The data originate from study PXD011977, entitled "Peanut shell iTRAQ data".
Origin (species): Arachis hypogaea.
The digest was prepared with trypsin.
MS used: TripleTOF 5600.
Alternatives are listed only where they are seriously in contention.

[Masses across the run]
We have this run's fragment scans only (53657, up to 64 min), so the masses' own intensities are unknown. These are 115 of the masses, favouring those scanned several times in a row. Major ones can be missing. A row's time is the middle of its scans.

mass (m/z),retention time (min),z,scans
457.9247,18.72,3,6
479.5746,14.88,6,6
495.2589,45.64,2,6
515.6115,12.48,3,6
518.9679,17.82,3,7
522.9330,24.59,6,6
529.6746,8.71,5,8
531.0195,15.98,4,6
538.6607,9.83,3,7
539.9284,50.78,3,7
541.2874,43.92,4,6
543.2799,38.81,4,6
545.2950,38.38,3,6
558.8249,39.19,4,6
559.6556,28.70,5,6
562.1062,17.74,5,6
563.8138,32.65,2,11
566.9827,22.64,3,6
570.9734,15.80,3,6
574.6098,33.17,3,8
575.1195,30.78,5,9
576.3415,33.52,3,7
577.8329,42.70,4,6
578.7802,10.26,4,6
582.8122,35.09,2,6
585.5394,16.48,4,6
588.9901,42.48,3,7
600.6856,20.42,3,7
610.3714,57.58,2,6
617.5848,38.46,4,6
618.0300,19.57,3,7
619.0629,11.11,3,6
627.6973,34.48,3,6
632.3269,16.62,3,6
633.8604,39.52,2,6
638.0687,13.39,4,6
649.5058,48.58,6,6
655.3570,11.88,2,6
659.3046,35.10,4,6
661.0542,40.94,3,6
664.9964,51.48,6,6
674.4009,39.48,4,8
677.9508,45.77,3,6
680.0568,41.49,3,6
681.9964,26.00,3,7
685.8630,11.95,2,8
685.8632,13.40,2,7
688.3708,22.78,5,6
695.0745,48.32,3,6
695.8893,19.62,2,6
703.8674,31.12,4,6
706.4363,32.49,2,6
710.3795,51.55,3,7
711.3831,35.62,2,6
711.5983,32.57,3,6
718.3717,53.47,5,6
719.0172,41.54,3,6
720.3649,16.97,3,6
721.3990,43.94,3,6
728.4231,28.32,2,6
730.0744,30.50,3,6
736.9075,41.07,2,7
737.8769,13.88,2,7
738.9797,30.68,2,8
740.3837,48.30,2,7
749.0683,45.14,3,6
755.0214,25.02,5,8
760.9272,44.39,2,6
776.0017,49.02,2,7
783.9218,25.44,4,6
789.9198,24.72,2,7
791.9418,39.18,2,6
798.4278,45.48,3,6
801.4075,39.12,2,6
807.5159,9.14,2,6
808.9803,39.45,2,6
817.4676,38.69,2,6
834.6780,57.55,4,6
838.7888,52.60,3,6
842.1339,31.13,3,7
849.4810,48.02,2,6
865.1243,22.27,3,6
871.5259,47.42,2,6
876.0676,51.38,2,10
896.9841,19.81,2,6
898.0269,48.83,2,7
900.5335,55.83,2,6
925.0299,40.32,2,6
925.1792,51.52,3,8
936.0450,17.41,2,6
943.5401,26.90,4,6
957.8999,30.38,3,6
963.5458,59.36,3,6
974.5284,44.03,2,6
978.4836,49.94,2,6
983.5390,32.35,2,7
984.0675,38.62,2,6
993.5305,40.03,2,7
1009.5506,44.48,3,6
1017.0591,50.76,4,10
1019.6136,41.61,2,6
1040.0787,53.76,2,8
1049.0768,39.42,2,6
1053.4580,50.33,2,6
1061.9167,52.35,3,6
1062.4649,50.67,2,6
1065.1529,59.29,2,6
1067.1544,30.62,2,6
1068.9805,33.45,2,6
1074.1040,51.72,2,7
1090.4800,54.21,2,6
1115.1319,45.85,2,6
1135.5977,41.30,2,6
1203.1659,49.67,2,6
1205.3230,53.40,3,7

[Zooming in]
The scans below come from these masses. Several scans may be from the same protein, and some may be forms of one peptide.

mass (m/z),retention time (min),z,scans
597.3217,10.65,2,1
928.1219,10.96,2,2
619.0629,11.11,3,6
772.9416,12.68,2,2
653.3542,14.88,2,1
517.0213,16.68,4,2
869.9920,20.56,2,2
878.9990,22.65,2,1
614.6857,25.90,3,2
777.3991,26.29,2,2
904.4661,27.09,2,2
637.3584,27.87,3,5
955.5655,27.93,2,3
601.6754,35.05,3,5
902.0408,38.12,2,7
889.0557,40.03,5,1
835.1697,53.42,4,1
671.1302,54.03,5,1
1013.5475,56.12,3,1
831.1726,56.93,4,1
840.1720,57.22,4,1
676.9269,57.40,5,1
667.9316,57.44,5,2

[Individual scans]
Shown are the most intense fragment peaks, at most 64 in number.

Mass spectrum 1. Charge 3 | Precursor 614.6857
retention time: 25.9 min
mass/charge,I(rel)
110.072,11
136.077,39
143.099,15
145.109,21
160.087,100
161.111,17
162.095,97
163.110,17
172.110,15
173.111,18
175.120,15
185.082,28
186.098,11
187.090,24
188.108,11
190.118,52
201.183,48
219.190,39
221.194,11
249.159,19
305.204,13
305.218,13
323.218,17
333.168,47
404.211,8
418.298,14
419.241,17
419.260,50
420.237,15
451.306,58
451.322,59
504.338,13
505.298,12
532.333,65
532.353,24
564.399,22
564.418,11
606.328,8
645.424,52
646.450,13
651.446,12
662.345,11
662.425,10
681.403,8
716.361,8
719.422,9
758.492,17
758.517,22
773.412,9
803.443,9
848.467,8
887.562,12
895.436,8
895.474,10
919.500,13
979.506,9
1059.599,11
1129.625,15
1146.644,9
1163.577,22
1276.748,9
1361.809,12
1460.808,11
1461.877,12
Candidate sequences: no confident match

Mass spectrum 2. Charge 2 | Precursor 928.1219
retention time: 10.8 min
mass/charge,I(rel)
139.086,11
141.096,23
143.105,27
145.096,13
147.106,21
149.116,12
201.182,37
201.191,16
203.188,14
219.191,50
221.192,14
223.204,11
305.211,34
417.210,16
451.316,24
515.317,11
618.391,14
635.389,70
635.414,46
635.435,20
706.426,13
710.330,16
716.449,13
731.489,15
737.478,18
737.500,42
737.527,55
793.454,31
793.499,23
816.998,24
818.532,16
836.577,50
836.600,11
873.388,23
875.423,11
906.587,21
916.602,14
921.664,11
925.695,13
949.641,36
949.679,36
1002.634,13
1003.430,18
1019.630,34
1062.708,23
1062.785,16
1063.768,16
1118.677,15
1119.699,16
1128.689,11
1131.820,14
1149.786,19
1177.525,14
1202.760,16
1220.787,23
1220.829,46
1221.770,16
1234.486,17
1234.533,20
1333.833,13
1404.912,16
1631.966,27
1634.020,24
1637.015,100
Candidate sequences:
  [iTRAQ8plex]-K[iTRAQ8plex]VIISAPSK[iTRAQ8plex] [secure]
Annotation: 451.316 y1, 635.414 y3, 737.500 b1, 836.577 b2, 921.664 a3, 949.679 b3, 1019.630 y7, 1149.786 b5, 1220.829 b6, 1404.912 b8

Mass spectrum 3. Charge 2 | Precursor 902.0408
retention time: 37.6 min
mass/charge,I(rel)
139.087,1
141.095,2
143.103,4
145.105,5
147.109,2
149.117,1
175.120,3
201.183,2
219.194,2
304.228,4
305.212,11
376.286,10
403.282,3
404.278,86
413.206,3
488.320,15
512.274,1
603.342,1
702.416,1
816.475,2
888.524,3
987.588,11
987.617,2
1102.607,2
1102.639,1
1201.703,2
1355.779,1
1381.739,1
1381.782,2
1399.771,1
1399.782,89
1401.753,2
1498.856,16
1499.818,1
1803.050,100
Candidate sequences:
  [iTRAQ8plex]-VPTVDVSVVDLTVR [secure]
Annotation: 175.120 y1, 305.212 intact tag, 376.286 a1, 404.278 b1, 413.206 int PTVD, 488.320 y4, 512.274 int PTVDV, 603.342 y5, 702.416 y6, 816.475 b5, 888.524 y8, 987.588 y9, 1102.607 y10, 1381.782 y13-H2O, 1399.782 y13, 1803.050 precursor

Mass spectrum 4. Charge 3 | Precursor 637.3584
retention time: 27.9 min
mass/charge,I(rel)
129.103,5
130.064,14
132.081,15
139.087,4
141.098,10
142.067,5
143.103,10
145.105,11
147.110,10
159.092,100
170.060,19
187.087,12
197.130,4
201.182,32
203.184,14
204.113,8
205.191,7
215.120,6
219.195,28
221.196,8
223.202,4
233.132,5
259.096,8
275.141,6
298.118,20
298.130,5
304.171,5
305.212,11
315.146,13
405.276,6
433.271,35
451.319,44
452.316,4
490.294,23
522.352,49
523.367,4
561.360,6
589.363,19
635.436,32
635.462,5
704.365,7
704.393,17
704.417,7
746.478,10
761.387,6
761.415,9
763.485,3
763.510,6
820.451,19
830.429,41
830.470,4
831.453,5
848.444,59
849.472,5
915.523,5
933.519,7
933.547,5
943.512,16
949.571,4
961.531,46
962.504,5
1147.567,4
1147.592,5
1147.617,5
Candidate sequences:
  [iTRAQ8plex]-QGVDGSIWQLAK[iTRAQ8plex] [secure]
Annotation: 159.092 W immonium, 305.212 intact tag, 315.146 int WQ, 405.276 a1, 433.271 b1, 451.319 y1, 490.294 b2, 522.352 y2, 561.360 a3, 589.363 b3, 635.436 y3, 704.393 b4, 746.478 y4-NH3, 761.415 b5, 763.510 y4, 820.451 a6, 830.429 b6-H2O, 848.444 b6, 943.512 b7-H2O, 949.571 y5, 961.531 b7, 1147.617 b8

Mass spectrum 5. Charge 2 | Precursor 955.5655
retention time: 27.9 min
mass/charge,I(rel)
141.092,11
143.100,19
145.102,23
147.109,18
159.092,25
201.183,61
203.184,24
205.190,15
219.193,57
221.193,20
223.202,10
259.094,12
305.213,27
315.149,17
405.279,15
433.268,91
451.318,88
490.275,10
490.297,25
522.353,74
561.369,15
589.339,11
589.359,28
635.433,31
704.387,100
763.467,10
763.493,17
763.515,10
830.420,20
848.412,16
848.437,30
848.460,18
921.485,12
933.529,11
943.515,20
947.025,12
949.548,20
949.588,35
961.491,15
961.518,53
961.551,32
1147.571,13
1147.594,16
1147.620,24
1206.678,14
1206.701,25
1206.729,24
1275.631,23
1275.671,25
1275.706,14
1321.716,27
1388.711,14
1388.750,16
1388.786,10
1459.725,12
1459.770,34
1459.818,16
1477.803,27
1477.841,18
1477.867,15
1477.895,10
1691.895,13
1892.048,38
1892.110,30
Same neutral mass as scan 4, in a different charge state and at about the same time. Recurring here: scan 4's b6, b7, b8, y1, y2, y3, y4 and y5.
Candidate sequences:
  [iTRAQ8plex]-QGVDGSIWQLAK[iTRAQ8plex] [secure]
Annotation: 159.092 W immonium, 305.213 intact tag, 405.279 a1, 433.268 b1, 451.318 y1, 490.297 b2, 522.353 y2, 561.369 a3, 589.359 b3, 635.433 y3, 704.387 b4, 763.493 y4, 830.420 b6-H2O, 848.437 b6, 933.529 a7, 943.515 b7-H2O, 947.025 precursor-NH3++, 949.588 y5, 961.518 b7, 1147.594 b8, 1206.701 y8, 1275.671 b9, 1321.716 y9, 1388.750 b10, 1459.770 b11, 1459.818 y11-H2O, 1477.841 y11

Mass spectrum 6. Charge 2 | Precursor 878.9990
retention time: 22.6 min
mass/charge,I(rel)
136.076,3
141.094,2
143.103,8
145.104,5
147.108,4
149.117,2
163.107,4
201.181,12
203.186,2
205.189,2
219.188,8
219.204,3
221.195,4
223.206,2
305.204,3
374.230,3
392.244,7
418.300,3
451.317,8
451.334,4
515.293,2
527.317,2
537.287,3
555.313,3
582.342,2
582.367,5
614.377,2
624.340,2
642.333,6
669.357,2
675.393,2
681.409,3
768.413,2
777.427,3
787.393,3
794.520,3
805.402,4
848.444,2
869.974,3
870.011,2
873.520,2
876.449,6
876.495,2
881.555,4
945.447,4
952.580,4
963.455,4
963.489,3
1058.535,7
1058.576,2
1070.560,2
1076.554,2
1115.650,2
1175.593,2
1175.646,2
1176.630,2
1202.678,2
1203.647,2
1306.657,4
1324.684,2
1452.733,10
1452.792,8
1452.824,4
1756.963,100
Candidate sequences:
  [iTRAQ8plex]-SYSYASIVMK[iTRAQ8plex] [secure]
Annotation: 136.076 Y immonium, 392.244 b1, 451.317 y1, 527.317 a2, 537.287 b2-H2O, 555.313 b2, 582.367 y2, 624.340 b3-H2O, 642.333 b3, 787.393 b4-H2O, 794.520 y4, 805.402 b4, 848.444 a5, 869.974 precursor-H2O++, 876.449 b5, 881.555 y5, 945.447 b6-H2O, 952.580 y6, 963.489 b6, 1058.535 b7-H2O, 1076.554 b7, 1115.650 y7, 1175.646 b8, 1202.678 y8, 1306.657 b9

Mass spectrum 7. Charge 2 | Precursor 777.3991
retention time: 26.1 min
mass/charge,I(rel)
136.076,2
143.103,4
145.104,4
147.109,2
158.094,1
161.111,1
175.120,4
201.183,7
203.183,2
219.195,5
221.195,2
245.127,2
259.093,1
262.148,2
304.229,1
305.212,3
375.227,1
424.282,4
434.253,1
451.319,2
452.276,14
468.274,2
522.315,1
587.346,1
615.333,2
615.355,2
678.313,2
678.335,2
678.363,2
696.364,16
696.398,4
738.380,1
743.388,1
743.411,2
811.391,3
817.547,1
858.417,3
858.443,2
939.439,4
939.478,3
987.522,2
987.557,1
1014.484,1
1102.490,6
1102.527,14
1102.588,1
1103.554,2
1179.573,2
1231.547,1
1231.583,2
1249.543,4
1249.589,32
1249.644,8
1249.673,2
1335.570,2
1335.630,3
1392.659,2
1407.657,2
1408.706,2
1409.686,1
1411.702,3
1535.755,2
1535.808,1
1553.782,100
Candidate sequences:
  [iTRAQ8plex]-FYQDSSFLSR [secure]
Annotation: 136.076 Y immonium, 158.094 y1-NH3, 175.120 y1, 245.127 y2-NH3, 262.148 y2, 305.212 intact tag, 424.282 a1, 452.276 b1, 587.346 a2, 615.355 b2, 678.363 y6-H2O, 696.364 y6, 743.411 b3, 811.391 y7, 858.417 b4, 939.439 y8, 1014.484 b6-H2O, 1102.527 y9, 1179.573 b7, 1553.782 precursor

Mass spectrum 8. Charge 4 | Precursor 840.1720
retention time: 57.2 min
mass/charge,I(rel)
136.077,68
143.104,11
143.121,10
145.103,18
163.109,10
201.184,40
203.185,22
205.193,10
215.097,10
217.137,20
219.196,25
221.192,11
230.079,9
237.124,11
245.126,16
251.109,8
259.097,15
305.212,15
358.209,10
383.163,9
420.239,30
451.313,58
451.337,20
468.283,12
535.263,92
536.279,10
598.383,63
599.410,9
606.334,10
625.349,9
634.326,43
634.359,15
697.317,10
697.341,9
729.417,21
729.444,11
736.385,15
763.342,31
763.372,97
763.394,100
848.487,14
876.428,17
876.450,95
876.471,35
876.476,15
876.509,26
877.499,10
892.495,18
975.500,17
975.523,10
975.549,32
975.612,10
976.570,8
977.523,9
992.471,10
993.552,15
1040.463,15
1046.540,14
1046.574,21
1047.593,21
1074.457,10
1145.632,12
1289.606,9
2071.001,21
Candidate sequences:
  [iTRAQ8plex]-DDVELVAVNDPFITTDYMTYMFK[iTRAQ8plex] + a sodium ion in place of a proton (+21.982 Da) (site open) [probable]
Annotation: 136.077 Y immonium, 245.126 int PF, 305.212 intact tag, 358.209 int PFI, 420.239 b1, 451.313 y1, 535.263 b2, 598.383 y2, 606.334 a3, 634.326 b3, 697.317 int PFITTD[Cation:Na], 729.417 y3, 763.342 y9++, 763.372 b4, 876.471 b5, 892.495 y4, 975.523 b6, 992.471 y13++, 993.552 y5, 1046.574 b7, 1145.632 b8, 1289.606 y19-NH3++, 2071.001 b16

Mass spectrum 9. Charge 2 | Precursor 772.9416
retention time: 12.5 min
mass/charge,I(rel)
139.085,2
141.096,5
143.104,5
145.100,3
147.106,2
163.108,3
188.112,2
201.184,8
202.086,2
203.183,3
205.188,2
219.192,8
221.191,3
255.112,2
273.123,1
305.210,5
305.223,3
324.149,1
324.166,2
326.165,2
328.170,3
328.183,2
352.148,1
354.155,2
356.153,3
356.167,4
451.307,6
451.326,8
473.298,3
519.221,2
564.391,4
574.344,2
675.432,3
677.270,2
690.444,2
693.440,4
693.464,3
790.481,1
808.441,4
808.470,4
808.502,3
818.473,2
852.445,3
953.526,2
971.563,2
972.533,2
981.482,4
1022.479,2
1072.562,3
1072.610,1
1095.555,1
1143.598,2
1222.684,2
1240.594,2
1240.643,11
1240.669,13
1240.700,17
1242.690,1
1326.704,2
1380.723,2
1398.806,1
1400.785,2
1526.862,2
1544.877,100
Candidate sequences:
  [iTRAQ8plex]-PATYDEIK[iTRAQ8plex] [probable]
Annotation: 305.210 intact tag, 451.326 y1, 473.298 b2, 564.391 y2, 574.344 b3, 675.432 y3-H2O, 693.440 y3, 808.470 y4, 852.445 b5, 953.526 y5-H2O, 981.482 b6, 1072.562 y6, 1143.598 y7, 1544.877 precursor

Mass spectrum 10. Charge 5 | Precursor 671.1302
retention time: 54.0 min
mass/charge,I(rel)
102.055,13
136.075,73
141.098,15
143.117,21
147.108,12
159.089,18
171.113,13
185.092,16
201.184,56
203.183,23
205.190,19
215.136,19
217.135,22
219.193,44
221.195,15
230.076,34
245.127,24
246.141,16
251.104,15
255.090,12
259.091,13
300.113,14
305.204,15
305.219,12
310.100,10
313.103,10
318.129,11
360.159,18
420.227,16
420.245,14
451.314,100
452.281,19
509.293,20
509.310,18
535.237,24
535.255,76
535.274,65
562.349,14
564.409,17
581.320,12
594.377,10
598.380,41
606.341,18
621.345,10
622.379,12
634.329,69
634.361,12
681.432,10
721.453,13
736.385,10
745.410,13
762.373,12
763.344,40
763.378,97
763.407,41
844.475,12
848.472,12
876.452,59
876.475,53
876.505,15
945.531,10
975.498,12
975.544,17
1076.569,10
Compared with scan 8, this peptide measures about 6.04 Da lighter. Shared peaks include that scan's b1, b2, b3, b4, b5, b6, y1 and y2.
Candidate sequences:
  [iTRAQ8plex]-DDVELVAVNDPFITTDYMTYM[Oxidation]FK[iTRAQ8plex] [probable]
  [iTRAQ8plex]-DDVELVAVNDPFITTDYM[Oxidation]TYMFK[iTRAQ8plex] [outside chance]
Annotation (best match): 102.055 E immonium, 136.075 Y immonium, 318.129 int TTD, 420.245 b1, 451.314 y1, 535.274 b2, 598.380 y2, 606.341 a3, 634.329 b3, 745.410 y3, 763.378 b4, 844.475 y4-CH4SO, 876.452 b5, 945.531 y5-CH4SO, 975.544 b6, 1076.569 y6-CH4SO

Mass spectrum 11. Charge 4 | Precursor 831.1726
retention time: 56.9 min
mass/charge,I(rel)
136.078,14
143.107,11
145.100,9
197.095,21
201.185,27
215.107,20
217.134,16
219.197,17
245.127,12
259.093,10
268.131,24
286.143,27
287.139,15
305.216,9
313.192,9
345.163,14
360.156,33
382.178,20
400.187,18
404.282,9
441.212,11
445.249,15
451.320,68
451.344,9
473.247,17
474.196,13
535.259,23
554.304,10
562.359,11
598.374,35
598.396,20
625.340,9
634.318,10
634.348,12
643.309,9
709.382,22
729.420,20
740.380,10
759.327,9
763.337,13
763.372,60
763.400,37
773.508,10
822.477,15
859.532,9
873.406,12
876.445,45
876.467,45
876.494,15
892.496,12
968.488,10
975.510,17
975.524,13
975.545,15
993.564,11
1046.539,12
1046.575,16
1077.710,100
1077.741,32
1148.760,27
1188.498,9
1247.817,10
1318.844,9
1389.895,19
Candidate sequences:
  [iTRAQ8plex]-DDVELVAVNDPFISTDYMTYMFK[iTRAQ8plex] [probable]
Annotation: 136.078 Y immonium, 305.216 intact tag, 360.156 int DPF, 400.187 int AVND, 445.249 int PFIS, 451.320 y1, 535.259 b2, 598.396 y2, 729.420 y3, 763.372 b4, 876.467 b5, 892.496 y4, 975.524 b6, 1046.575 b7

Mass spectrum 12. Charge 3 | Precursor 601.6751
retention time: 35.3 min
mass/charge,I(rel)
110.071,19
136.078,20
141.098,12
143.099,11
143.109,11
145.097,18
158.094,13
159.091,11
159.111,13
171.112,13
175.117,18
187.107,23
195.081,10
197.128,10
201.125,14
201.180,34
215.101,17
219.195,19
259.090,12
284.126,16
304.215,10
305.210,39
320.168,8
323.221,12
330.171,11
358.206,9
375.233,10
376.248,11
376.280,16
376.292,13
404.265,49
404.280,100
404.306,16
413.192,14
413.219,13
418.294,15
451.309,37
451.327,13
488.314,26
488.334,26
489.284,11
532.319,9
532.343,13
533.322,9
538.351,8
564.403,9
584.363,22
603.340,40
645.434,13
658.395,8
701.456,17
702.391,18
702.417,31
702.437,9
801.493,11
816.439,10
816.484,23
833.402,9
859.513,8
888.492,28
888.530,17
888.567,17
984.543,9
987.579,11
Same neutral mass as scan 3, in a different charge state, but 2 min earlier. The peaks in common include scan 3's b1, b5, y1, y4, y5, y6, y8 and y9.
Candidate sequences:
  [iTRAQ8plex]-VPTVDVSVVDLTVR [secure]
Annotation: 158.094 y1-NH3, 175.117 y1, 305.210 intact tag, 358.206 y3-NH3, 375.233 y3, 376.292 a1, 404.280 b1, 488.314 y4, 584.363 b3-H2O, 603.340 y5, 701.456 b4, 702.417 y6, 801.493 y7, 816.484 b5, 888.530 y8, 987.579 y9

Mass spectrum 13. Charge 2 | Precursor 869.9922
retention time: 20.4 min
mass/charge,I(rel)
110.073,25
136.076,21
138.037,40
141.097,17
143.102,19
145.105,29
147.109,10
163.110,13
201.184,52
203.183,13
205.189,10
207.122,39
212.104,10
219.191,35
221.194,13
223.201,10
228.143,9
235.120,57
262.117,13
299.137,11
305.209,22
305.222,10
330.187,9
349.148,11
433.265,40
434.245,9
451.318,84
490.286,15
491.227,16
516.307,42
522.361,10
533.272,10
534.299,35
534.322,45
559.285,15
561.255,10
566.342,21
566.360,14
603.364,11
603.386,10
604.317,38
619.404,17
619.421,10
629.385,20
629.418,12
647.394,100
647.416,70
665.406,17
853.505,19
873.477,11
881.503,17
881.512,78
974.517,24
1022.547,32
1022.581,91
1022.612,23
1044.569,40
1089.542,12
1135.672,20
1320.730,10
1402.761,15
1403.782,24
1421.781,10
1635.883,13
Candidate sequences:
  AASFNIIPSSTGAAK[iTRAQ8plex] [favoured]
Annotation: 212.104 b3-H2O, 451.318 y1, 491.227 b5, 522.361 y2, 604.317 b6, 1022.581 y8, 1089.542 b11, 1135.672 y9

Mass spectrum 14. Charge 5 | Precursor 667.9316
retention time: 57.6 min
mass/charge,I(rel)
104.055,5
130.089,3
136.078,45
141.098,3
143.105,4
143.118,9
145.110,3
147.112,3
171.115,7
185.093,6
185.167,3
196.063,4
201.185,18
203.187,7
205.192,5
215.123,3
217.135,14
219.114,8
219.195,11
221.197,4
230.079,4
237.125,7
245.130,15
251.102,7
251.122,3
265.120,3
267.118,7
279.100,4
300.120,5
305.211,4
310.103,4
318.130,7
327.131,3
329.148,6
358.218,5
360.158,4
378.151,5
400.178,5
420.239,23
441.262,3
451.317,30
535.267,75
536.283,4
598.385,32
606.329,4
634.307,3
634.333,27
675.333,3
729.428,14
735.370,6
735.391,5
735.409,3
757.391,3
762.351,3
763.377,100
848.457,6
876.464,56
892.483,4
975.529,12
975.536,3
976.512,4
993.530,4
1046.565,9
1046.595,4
Relative to scan 10, this peptide measures about 15.99 Da lighter. The peaks in common include that scan's b1, b2, b3, b4, b5, b6, y1 and y2. Shifted by that mass: that scan's y3 to 729.428.
Candidate sequences:
  [iTRAQ8plex]-DDVELVAVNDPFITTDYMTYMFK[iTRAQ8plex] [secure]
Annotation: 104.055 M immonium, 136.078 Y immonium, 230.079 int ND, 237.125 int TY-CO, 245.130 int PF, 265.120 int TY, 300.120 int TTD-H2O, 305.211 intact tag, 318.130 int TTD, 327.131 int NDP, 360.158 int DPF, 420.239 b1, 451.317 y1, 535.267 b2, 598.385 y2, 634.333 b3, 675.333 int PFITTD, 729.428 y3, 763.377 b4, 876.464 b5, 892.483 y4, 975.529 b6, 976.512 y5-NH3, 993.530 y5, 1046.565 b7

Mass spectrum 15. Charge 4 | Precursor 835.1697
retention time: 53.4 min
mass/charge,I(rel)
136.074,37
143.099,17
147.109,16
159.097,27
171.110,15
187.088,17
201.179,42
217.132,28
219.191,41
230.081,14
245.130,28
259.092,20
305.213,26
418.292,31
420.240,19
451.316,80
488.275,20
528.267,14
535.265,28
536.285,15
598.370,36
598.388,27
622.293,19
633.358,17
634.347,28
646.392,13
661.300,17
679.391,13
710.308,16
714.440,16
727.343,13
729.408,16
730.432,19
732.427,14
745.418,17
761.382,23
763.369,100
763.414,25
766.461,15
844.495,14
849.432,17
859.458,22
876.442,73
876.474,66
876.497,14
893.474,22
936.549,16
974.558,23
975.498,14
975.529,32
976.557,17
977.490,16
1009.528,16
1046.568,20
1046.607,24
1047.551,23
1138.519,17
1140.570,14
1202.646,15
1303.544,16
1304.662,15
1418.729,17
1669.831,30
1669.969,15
Compared with scan 11, the neutral mass is about 15.99 Da heavier. Recurring here: scan 11's b2, b4, b5, b6, b7, y1 and y2. Shifted by that mass: that scan's y3 to 745.418.
Candidate sequences:
  [iTRAQ8plex]-DDVELVAVNDPFISTDYMTYM[Oxidation]FK[iTRAQ8plex] [secure]
Annotation: 136.074 Y immonium, 305.213 intact tag, 420.240 b1, 451.316 y1, 535.265 b2, 598.388 y2, 634.347 b3, 745.418 y3, 763.369 b4, 876.474 b5, 975.529 b6, 1009.528 y5, 1046.568 b7, 1140.570 y6

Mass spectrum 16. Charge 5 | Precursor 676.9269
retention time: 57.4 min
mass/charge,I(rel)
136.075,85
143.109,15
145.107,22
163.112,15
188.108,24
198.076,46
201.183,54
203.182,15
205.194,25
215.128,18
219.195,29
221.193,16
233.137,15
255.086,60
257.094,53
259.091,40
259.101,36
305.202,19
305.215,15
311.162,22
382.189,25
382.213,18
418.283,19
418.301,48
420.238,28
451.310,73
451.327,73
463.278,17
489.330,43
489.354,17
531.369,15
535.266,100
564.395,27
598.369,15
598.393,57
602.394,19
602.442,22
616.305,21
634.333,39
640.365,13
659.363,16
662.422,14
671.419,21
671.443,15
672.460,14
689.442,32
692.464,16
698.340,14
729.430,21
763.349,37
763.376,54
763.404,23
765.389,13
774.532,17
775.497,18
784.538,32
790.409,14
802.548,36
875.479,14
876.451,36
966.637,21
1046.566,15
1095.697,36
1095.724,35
Candidate sequences:
  [iTRAQ8plex]-DDVELVAVNDPFINTDYM[Oxidation]TYM[Oxidation]FK[iTRAQ8plex] [probable]
Annotation: 136.075 Y immonium, 420.238 b1, 451.310 y1, 535.266 b2, 598.393 y2, 634.333 b3, 763.376 b4, 876.451 b5, 1046.566 b7

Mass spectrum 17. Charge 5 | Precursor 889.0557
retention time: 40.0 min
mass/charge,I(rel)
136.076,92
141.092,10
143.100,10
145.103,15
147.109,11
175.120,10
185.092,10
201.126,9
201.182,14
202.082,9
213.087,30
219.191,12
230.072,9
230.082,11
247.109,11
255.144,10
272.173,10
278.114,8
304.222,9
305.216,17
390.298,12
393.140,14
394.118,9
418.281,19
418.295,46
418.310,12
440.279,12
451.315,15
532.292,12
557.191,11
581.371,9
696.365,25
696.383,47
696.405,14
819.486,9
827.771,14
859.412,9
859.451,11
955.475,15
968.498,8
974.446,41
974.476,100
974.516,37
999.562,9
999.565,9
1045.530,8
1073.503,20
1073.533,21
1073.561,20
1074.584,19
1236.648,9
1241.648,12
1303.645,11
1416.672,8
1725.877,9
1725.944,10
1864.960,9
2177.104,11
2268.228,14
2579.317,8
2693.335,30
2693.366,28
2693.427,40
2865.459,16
Candidate sequences: not identified

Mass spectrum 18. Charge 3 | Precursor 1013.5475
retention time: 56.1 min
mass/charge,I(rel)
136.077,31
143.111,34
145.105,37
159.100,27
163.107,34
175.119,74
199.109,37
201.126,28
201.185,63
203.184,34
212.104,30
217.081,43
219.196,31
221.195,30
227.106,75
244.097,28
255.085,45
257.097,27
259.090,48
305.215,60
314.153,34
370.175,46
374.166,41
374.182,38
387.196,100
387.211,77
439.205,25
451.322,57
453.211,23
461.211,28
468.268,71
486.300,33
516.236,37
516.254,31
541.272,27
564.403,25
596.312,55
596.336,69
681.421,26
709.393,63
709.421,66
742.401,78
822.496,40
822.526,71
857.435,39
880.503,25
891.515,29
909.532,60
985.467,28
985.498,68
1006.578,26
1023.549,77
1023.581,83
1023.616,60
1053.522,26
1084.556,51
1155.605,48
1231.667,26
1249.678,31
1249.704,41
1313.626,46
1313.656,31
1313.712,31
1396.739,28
Candidate sequences:
  [iTRAQ8plex]-YQILSNPEFLSEGTAVQDLLEPDR [secure]
Annotation: 136.077 Y immonium, 175.119 y1, 305.215 intact tag, 370.175 y3-NH3, 387.196 y3, 468.268 b1, 516.236 y4, 596.336 b2, 681.421 a3, 709.421 b3, 742.401 y6, 822.496 b4, 857.435 y7, 891.515 b5-H2O, 909.532 b5, 985.498 y8, 1023.581 b6, 1084.556 y9, 1155.605 y10, 1231.667 b8-H2O, 1249.678 b8, 1313.656 y12, 1396.739 b9

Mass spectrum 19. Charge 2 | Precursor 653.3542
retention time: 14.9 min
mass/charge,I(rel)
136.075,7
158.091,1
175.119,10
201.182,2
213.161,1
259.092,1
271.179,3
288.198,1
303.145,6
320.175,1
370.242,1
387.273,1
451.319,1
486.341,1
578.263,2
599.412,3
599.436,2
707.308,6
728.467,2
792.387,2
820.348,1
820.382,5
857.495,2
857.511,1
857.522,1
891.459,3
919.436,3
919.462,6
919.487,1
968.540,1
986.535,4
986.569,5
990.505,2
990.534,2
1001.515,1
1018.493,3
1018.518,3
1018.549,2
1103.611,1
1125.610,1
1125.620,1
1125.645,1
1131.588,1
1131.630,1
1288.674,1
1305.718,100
Candidate sequences:
  YREEELVVLR [secure]
Annotation: 136.075 Y immonium, 158.091 y1-NH3, 175.119 y1, 271.179 y2-NH3, 288.198 y2, 303.145 b2-NH3, 320.175 b2, 370.242 y3-NH3, 387.273 y3, 486.341 y4, 578.263 b4, 707.308 b5, 728.467 y6, 792.387 a6, 820.382 b6, 857.511 y7, 891.459 a7, 919.462 b7, 968.540 y8-H2O, 986.535 y8, 1018.518 b8, 1103.611 a9, 1125.620 y9-NH3, 1131.588 b9, 1305.718 precursor

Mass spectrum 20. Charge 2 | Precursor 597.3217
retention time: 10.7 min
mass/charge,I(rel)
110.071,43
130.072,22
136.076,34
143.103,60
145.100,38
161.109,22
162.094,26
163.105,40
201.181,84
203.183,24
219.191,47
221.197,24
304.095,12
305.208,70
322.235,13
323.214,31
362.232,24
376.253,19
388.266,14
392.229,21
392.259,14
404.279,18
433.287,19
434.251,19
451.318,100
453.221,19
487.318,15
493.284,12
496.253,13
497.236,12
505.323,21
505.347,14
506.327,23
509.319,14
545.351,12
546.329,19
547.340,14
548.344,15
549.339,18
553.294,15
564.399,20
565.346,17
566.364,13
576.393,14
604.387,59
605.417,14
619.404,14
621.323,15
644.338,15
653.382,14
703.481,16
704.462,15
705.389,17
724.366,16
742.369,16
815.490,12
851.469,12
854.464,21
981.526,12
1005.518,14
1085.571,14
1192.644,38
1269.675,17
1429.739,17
Candidate sequences: none found

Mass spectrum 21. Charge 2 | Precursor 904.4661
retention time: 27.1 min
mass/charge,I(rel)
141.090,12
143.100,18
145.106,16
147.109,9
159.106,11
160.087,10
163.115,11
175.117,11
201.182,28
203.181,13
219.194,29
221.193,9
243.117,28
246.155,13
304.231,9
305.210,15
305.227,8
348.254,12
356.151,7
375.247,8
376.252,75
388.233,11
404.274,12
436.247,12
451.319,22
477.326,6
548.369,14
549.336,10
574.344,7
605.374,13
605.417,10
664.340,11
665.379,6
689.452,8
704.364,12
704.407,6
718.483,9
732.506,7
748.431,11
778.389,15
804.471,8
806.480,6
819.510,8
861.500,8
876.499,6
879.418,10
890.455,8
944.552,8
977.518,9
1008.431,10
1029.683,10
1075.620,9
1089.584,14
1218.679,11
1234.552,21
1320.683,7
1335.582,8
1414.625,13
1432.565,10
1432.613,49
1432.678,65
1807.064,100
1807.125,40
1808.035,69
Candidate sequences:
  [iTRAQ8plex]-APTPEEMMELEAR [secure]
Annotation: 175.117 y1, 246.155 y2, 305.210 intact tag, 348.254 a1, 376.252 b1, 574.344 b3, 879.418 y7, 1008.431 y8, 1234.552 y10, 1335.582 y11, 1414.625 y12-H2O, 1432.613 y12

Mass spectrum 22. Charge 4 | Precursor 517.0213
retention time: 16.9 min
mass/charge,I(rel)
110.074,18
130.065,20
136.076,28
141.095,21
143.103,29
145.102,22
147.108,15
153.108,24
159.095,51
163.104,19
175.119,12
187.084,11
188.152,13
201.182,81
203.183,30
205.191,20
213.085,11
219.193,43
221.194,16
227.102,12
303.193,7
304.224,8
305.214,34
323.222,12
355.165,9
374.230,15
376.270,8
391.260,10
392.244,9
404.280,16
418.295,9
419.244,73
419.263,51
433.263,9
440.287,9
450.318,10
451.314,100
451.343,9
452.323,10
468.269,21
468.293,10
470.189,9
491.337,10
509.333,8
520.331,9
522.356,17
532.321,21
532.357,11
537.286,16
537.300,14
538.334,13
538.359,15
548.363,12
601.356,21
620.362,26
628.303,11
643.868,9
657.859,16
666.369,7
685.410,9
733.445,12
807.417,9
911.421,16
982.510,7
Candidate sequences:
  [iTRAQ8plex]-YC[Carbamidomethyl]APDPEQDFSK[iTRAQ8plex] [secure]
Annotation: 136.076 Y immonium, 440.287 a1, 451.314 y1, 468.269 b1, 520.331 y2-H2O, 538.359 y2, 628.303 b2, 685.410 y3, 911.421 b5

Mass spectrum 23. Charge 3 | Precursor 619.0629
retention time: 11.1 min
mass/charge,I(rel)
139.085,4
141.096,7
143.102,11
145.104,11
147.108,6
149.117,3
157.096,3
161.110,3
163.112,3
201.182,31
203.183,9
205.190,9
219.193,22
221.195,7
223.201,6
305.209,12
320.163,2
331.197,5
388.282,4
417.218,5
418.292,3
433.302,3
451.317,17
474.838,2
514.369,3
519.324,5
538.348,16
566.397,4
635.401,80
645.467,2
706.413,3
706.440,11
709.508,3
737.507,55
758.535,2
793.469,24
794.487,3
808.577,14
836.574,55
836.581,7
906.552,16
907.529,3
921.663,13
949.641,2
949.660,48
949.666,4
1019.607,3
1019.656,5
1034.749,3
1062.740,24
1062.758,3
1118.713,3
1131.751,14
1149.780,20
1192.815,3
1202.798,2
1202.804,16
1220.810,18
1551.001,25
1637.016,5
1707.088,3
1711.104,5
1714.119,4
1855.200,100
Same neutral mass as scan 2, in a different charge state and at about the same time. The peaks in common include scan 2's b1, b2, b3, b5, b6, y1 and y3.
Candidate sequences:
  [iTRAQ8plex]-K[iTRAQ8plex]VIISAPSK[iTRAQ8plex] [secure]
Annotation: 451.317 y1, 538.348 y2, 635.401 y3, 706.440 y4, 709.508 a1, 737.507 b1, 793.469 y5, 808.577 a2, 836.581 b2, 906.552 y6, 921.663 a3, 949.666 b3, 1034.749 a4, 1062.758 b4, 1118.713 y8, 1149.780 b5, 1192.815 a6, 1202.804 b6-H2O, 1220.810 b6, 1855.200 precursor

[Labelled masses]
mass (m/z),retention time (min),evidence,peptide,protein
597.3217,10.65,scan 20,unassigned,-
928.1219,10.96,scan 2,[iTRAQ8plex]-K[iTRAQ8plex]VIISAPSK[iTRAQ8plex],Glyceraldehyde-3-phosphate dehydrogenase (A0A444XWG6)
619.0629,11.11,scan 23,[iTRAQ8plex]-K[iTRAQ8plex]VIISAPSK[iTRAQ8plex],Glyceraldehyde-3-phosphate dehydrogenase (A0A444XWG6)
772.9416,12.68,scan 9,[iTRAQ8plex]-PATYDEIK[iTRAQ8plex],Glyceraldehyde-3-phosphate dehydrogenase (A0A444XWG6)
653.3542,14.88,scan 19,YREEELVVLR,a variant or close relative of Lipoxygenase (A0A444XH89)
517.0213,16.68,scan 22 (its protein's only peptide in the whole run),[iTRAQ8plex]-YC[Carbamidomethyl]APDPEQDFSK[iTRAQ8plex],EGF-like calcium-binding domain-containing protein (A0A444ZKV4) (rests on one peptide)
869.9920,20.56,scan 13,AASFNIIPSSTGAAK[iTRAQ8plex] (uncertain),"Glyceraldehyde-3-phosphate dehydrogenase (A0A444XWG6), if the peptide is right"
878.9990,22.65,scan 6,[iTRAQ8plex]-SYSYASIVMK[iTRAQ8plex],Ras GTPase-activating protein-binding protein (A0A445AZ83)
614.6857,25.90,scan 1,unassigned,-
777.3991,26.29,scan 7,[iTRAQ8plex]-FYQDSSFLSR,Ras GTPase-activating protein-binding protein (A0A445AZ83)
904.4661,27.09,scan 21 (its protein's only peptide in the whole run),[iTRAQ8plex]-APTPEEMMELEAR,NADH dehydrogenase [ubiquinone] 1 alpha subcomplex subunit 12 (A0A445EX02) (rests on one peptide)
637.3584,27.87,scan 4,[iTRAQ8plex]-QGVDGSIWQLAK[iTRAQ8plex],Lipoxygenase (A0A444XH89)
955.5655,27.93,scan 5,[iTRAQ8plex]-QGVDGSIWQLAK[iTRAQ8plex],Lipoxygenase (A0A444XH89)
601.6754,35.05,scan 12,[iTRAQ8plex]-VPTVDVSVVDLTVR,Glyceraldehyde-3-phosphate dehydrogenase (A0A444XWG6)
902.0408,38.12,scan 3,[iTRAQ8plex]-VPTVDVSVVDLTVR,Glyceraldehyde-3-phosphate dehydrogenase (A0A444XWG6)
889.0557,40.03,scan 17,unassigned,-
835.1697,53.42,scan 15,[iTRAQ8plex]-DDVELVAVNDPFISTDYMTYM[Oxidation]FK[iTRAQ8plex],a variant or close relative of Glyceraldehyde-3-phosphate dehydrogenase (A0A444XWG6)
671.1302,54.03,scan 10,[iTRAQ8plex]-DDVELVAVNDPFITTDYMTYM[Oxidation]FK[iTRAQ8plex] (site uncertain),Glyceraldehyde-3-phosphate dehydrogenase (A0A444XWG6)
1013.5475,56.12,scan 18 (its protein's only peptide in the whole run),[iTRAQ8plex]-YQILSNPEFLSEGTAVQDLLEPDR,UDP-glucose 6-dehydrogenase (A0A445AZC5) (rests on one peptide)
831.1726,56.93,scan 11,[iTRAQ8plex]-DDVELVAVNDPFISTDYMTYMFK[iTRAQ8plex],a variant or close relative of Glyceraldehyde-3-phosphate dehydrogenase (A0A444XWG6)
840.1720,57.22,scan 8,[iTRAQ8plex]-DDVELVAVNDPFITTDYMTYMFK[iTRAQ8plex] with a sodium ion in place of a proton (+21.982 Da); the site is not settled,Glyceraldehyde-3-phosphate dehydrogenase (A0A444XWG6)
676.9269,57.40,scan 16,[iTRAQ8plex]-DDVELVAVNDPFINTDYM[Oxidation]TYM[Oxidation]FK[iTRAQ8plex],a variant or close relative of Glyceraldehyde-3-phosphate dehydrogenase (A0A444XWG6)
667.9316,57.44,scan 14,[iTRAQ8plex]-DDVELVAVNDPFITTDYMTYMFK[iTRAQ8plex],Glyceraldehyde-3-phosphate dehydrogenase (A0A444XWG6)

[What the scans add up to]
- Scans 2, 3, 8, 9, 10, 11, 12, 14, 15, 16 and 23: 6 peptides of Glyceraldehyde-3-phosphate dehydrogenase (Ahy_B08g088981, A0A444XWG6) or of its close relatives. Scan 13 may belong here too.
- Scans 4, 5 and 19: 2 peptides of Lipoxygenase (Ahy_B09g095845, A0A444XH89) or of its close relatives.
- Scans 6 and 7: 2 peptides of Ras GTPase-activating protein-binding protein (Ahy_B01g056636, A0A445AZ83). These scans cover residues 39-48 and 234-243 of its 465 residues.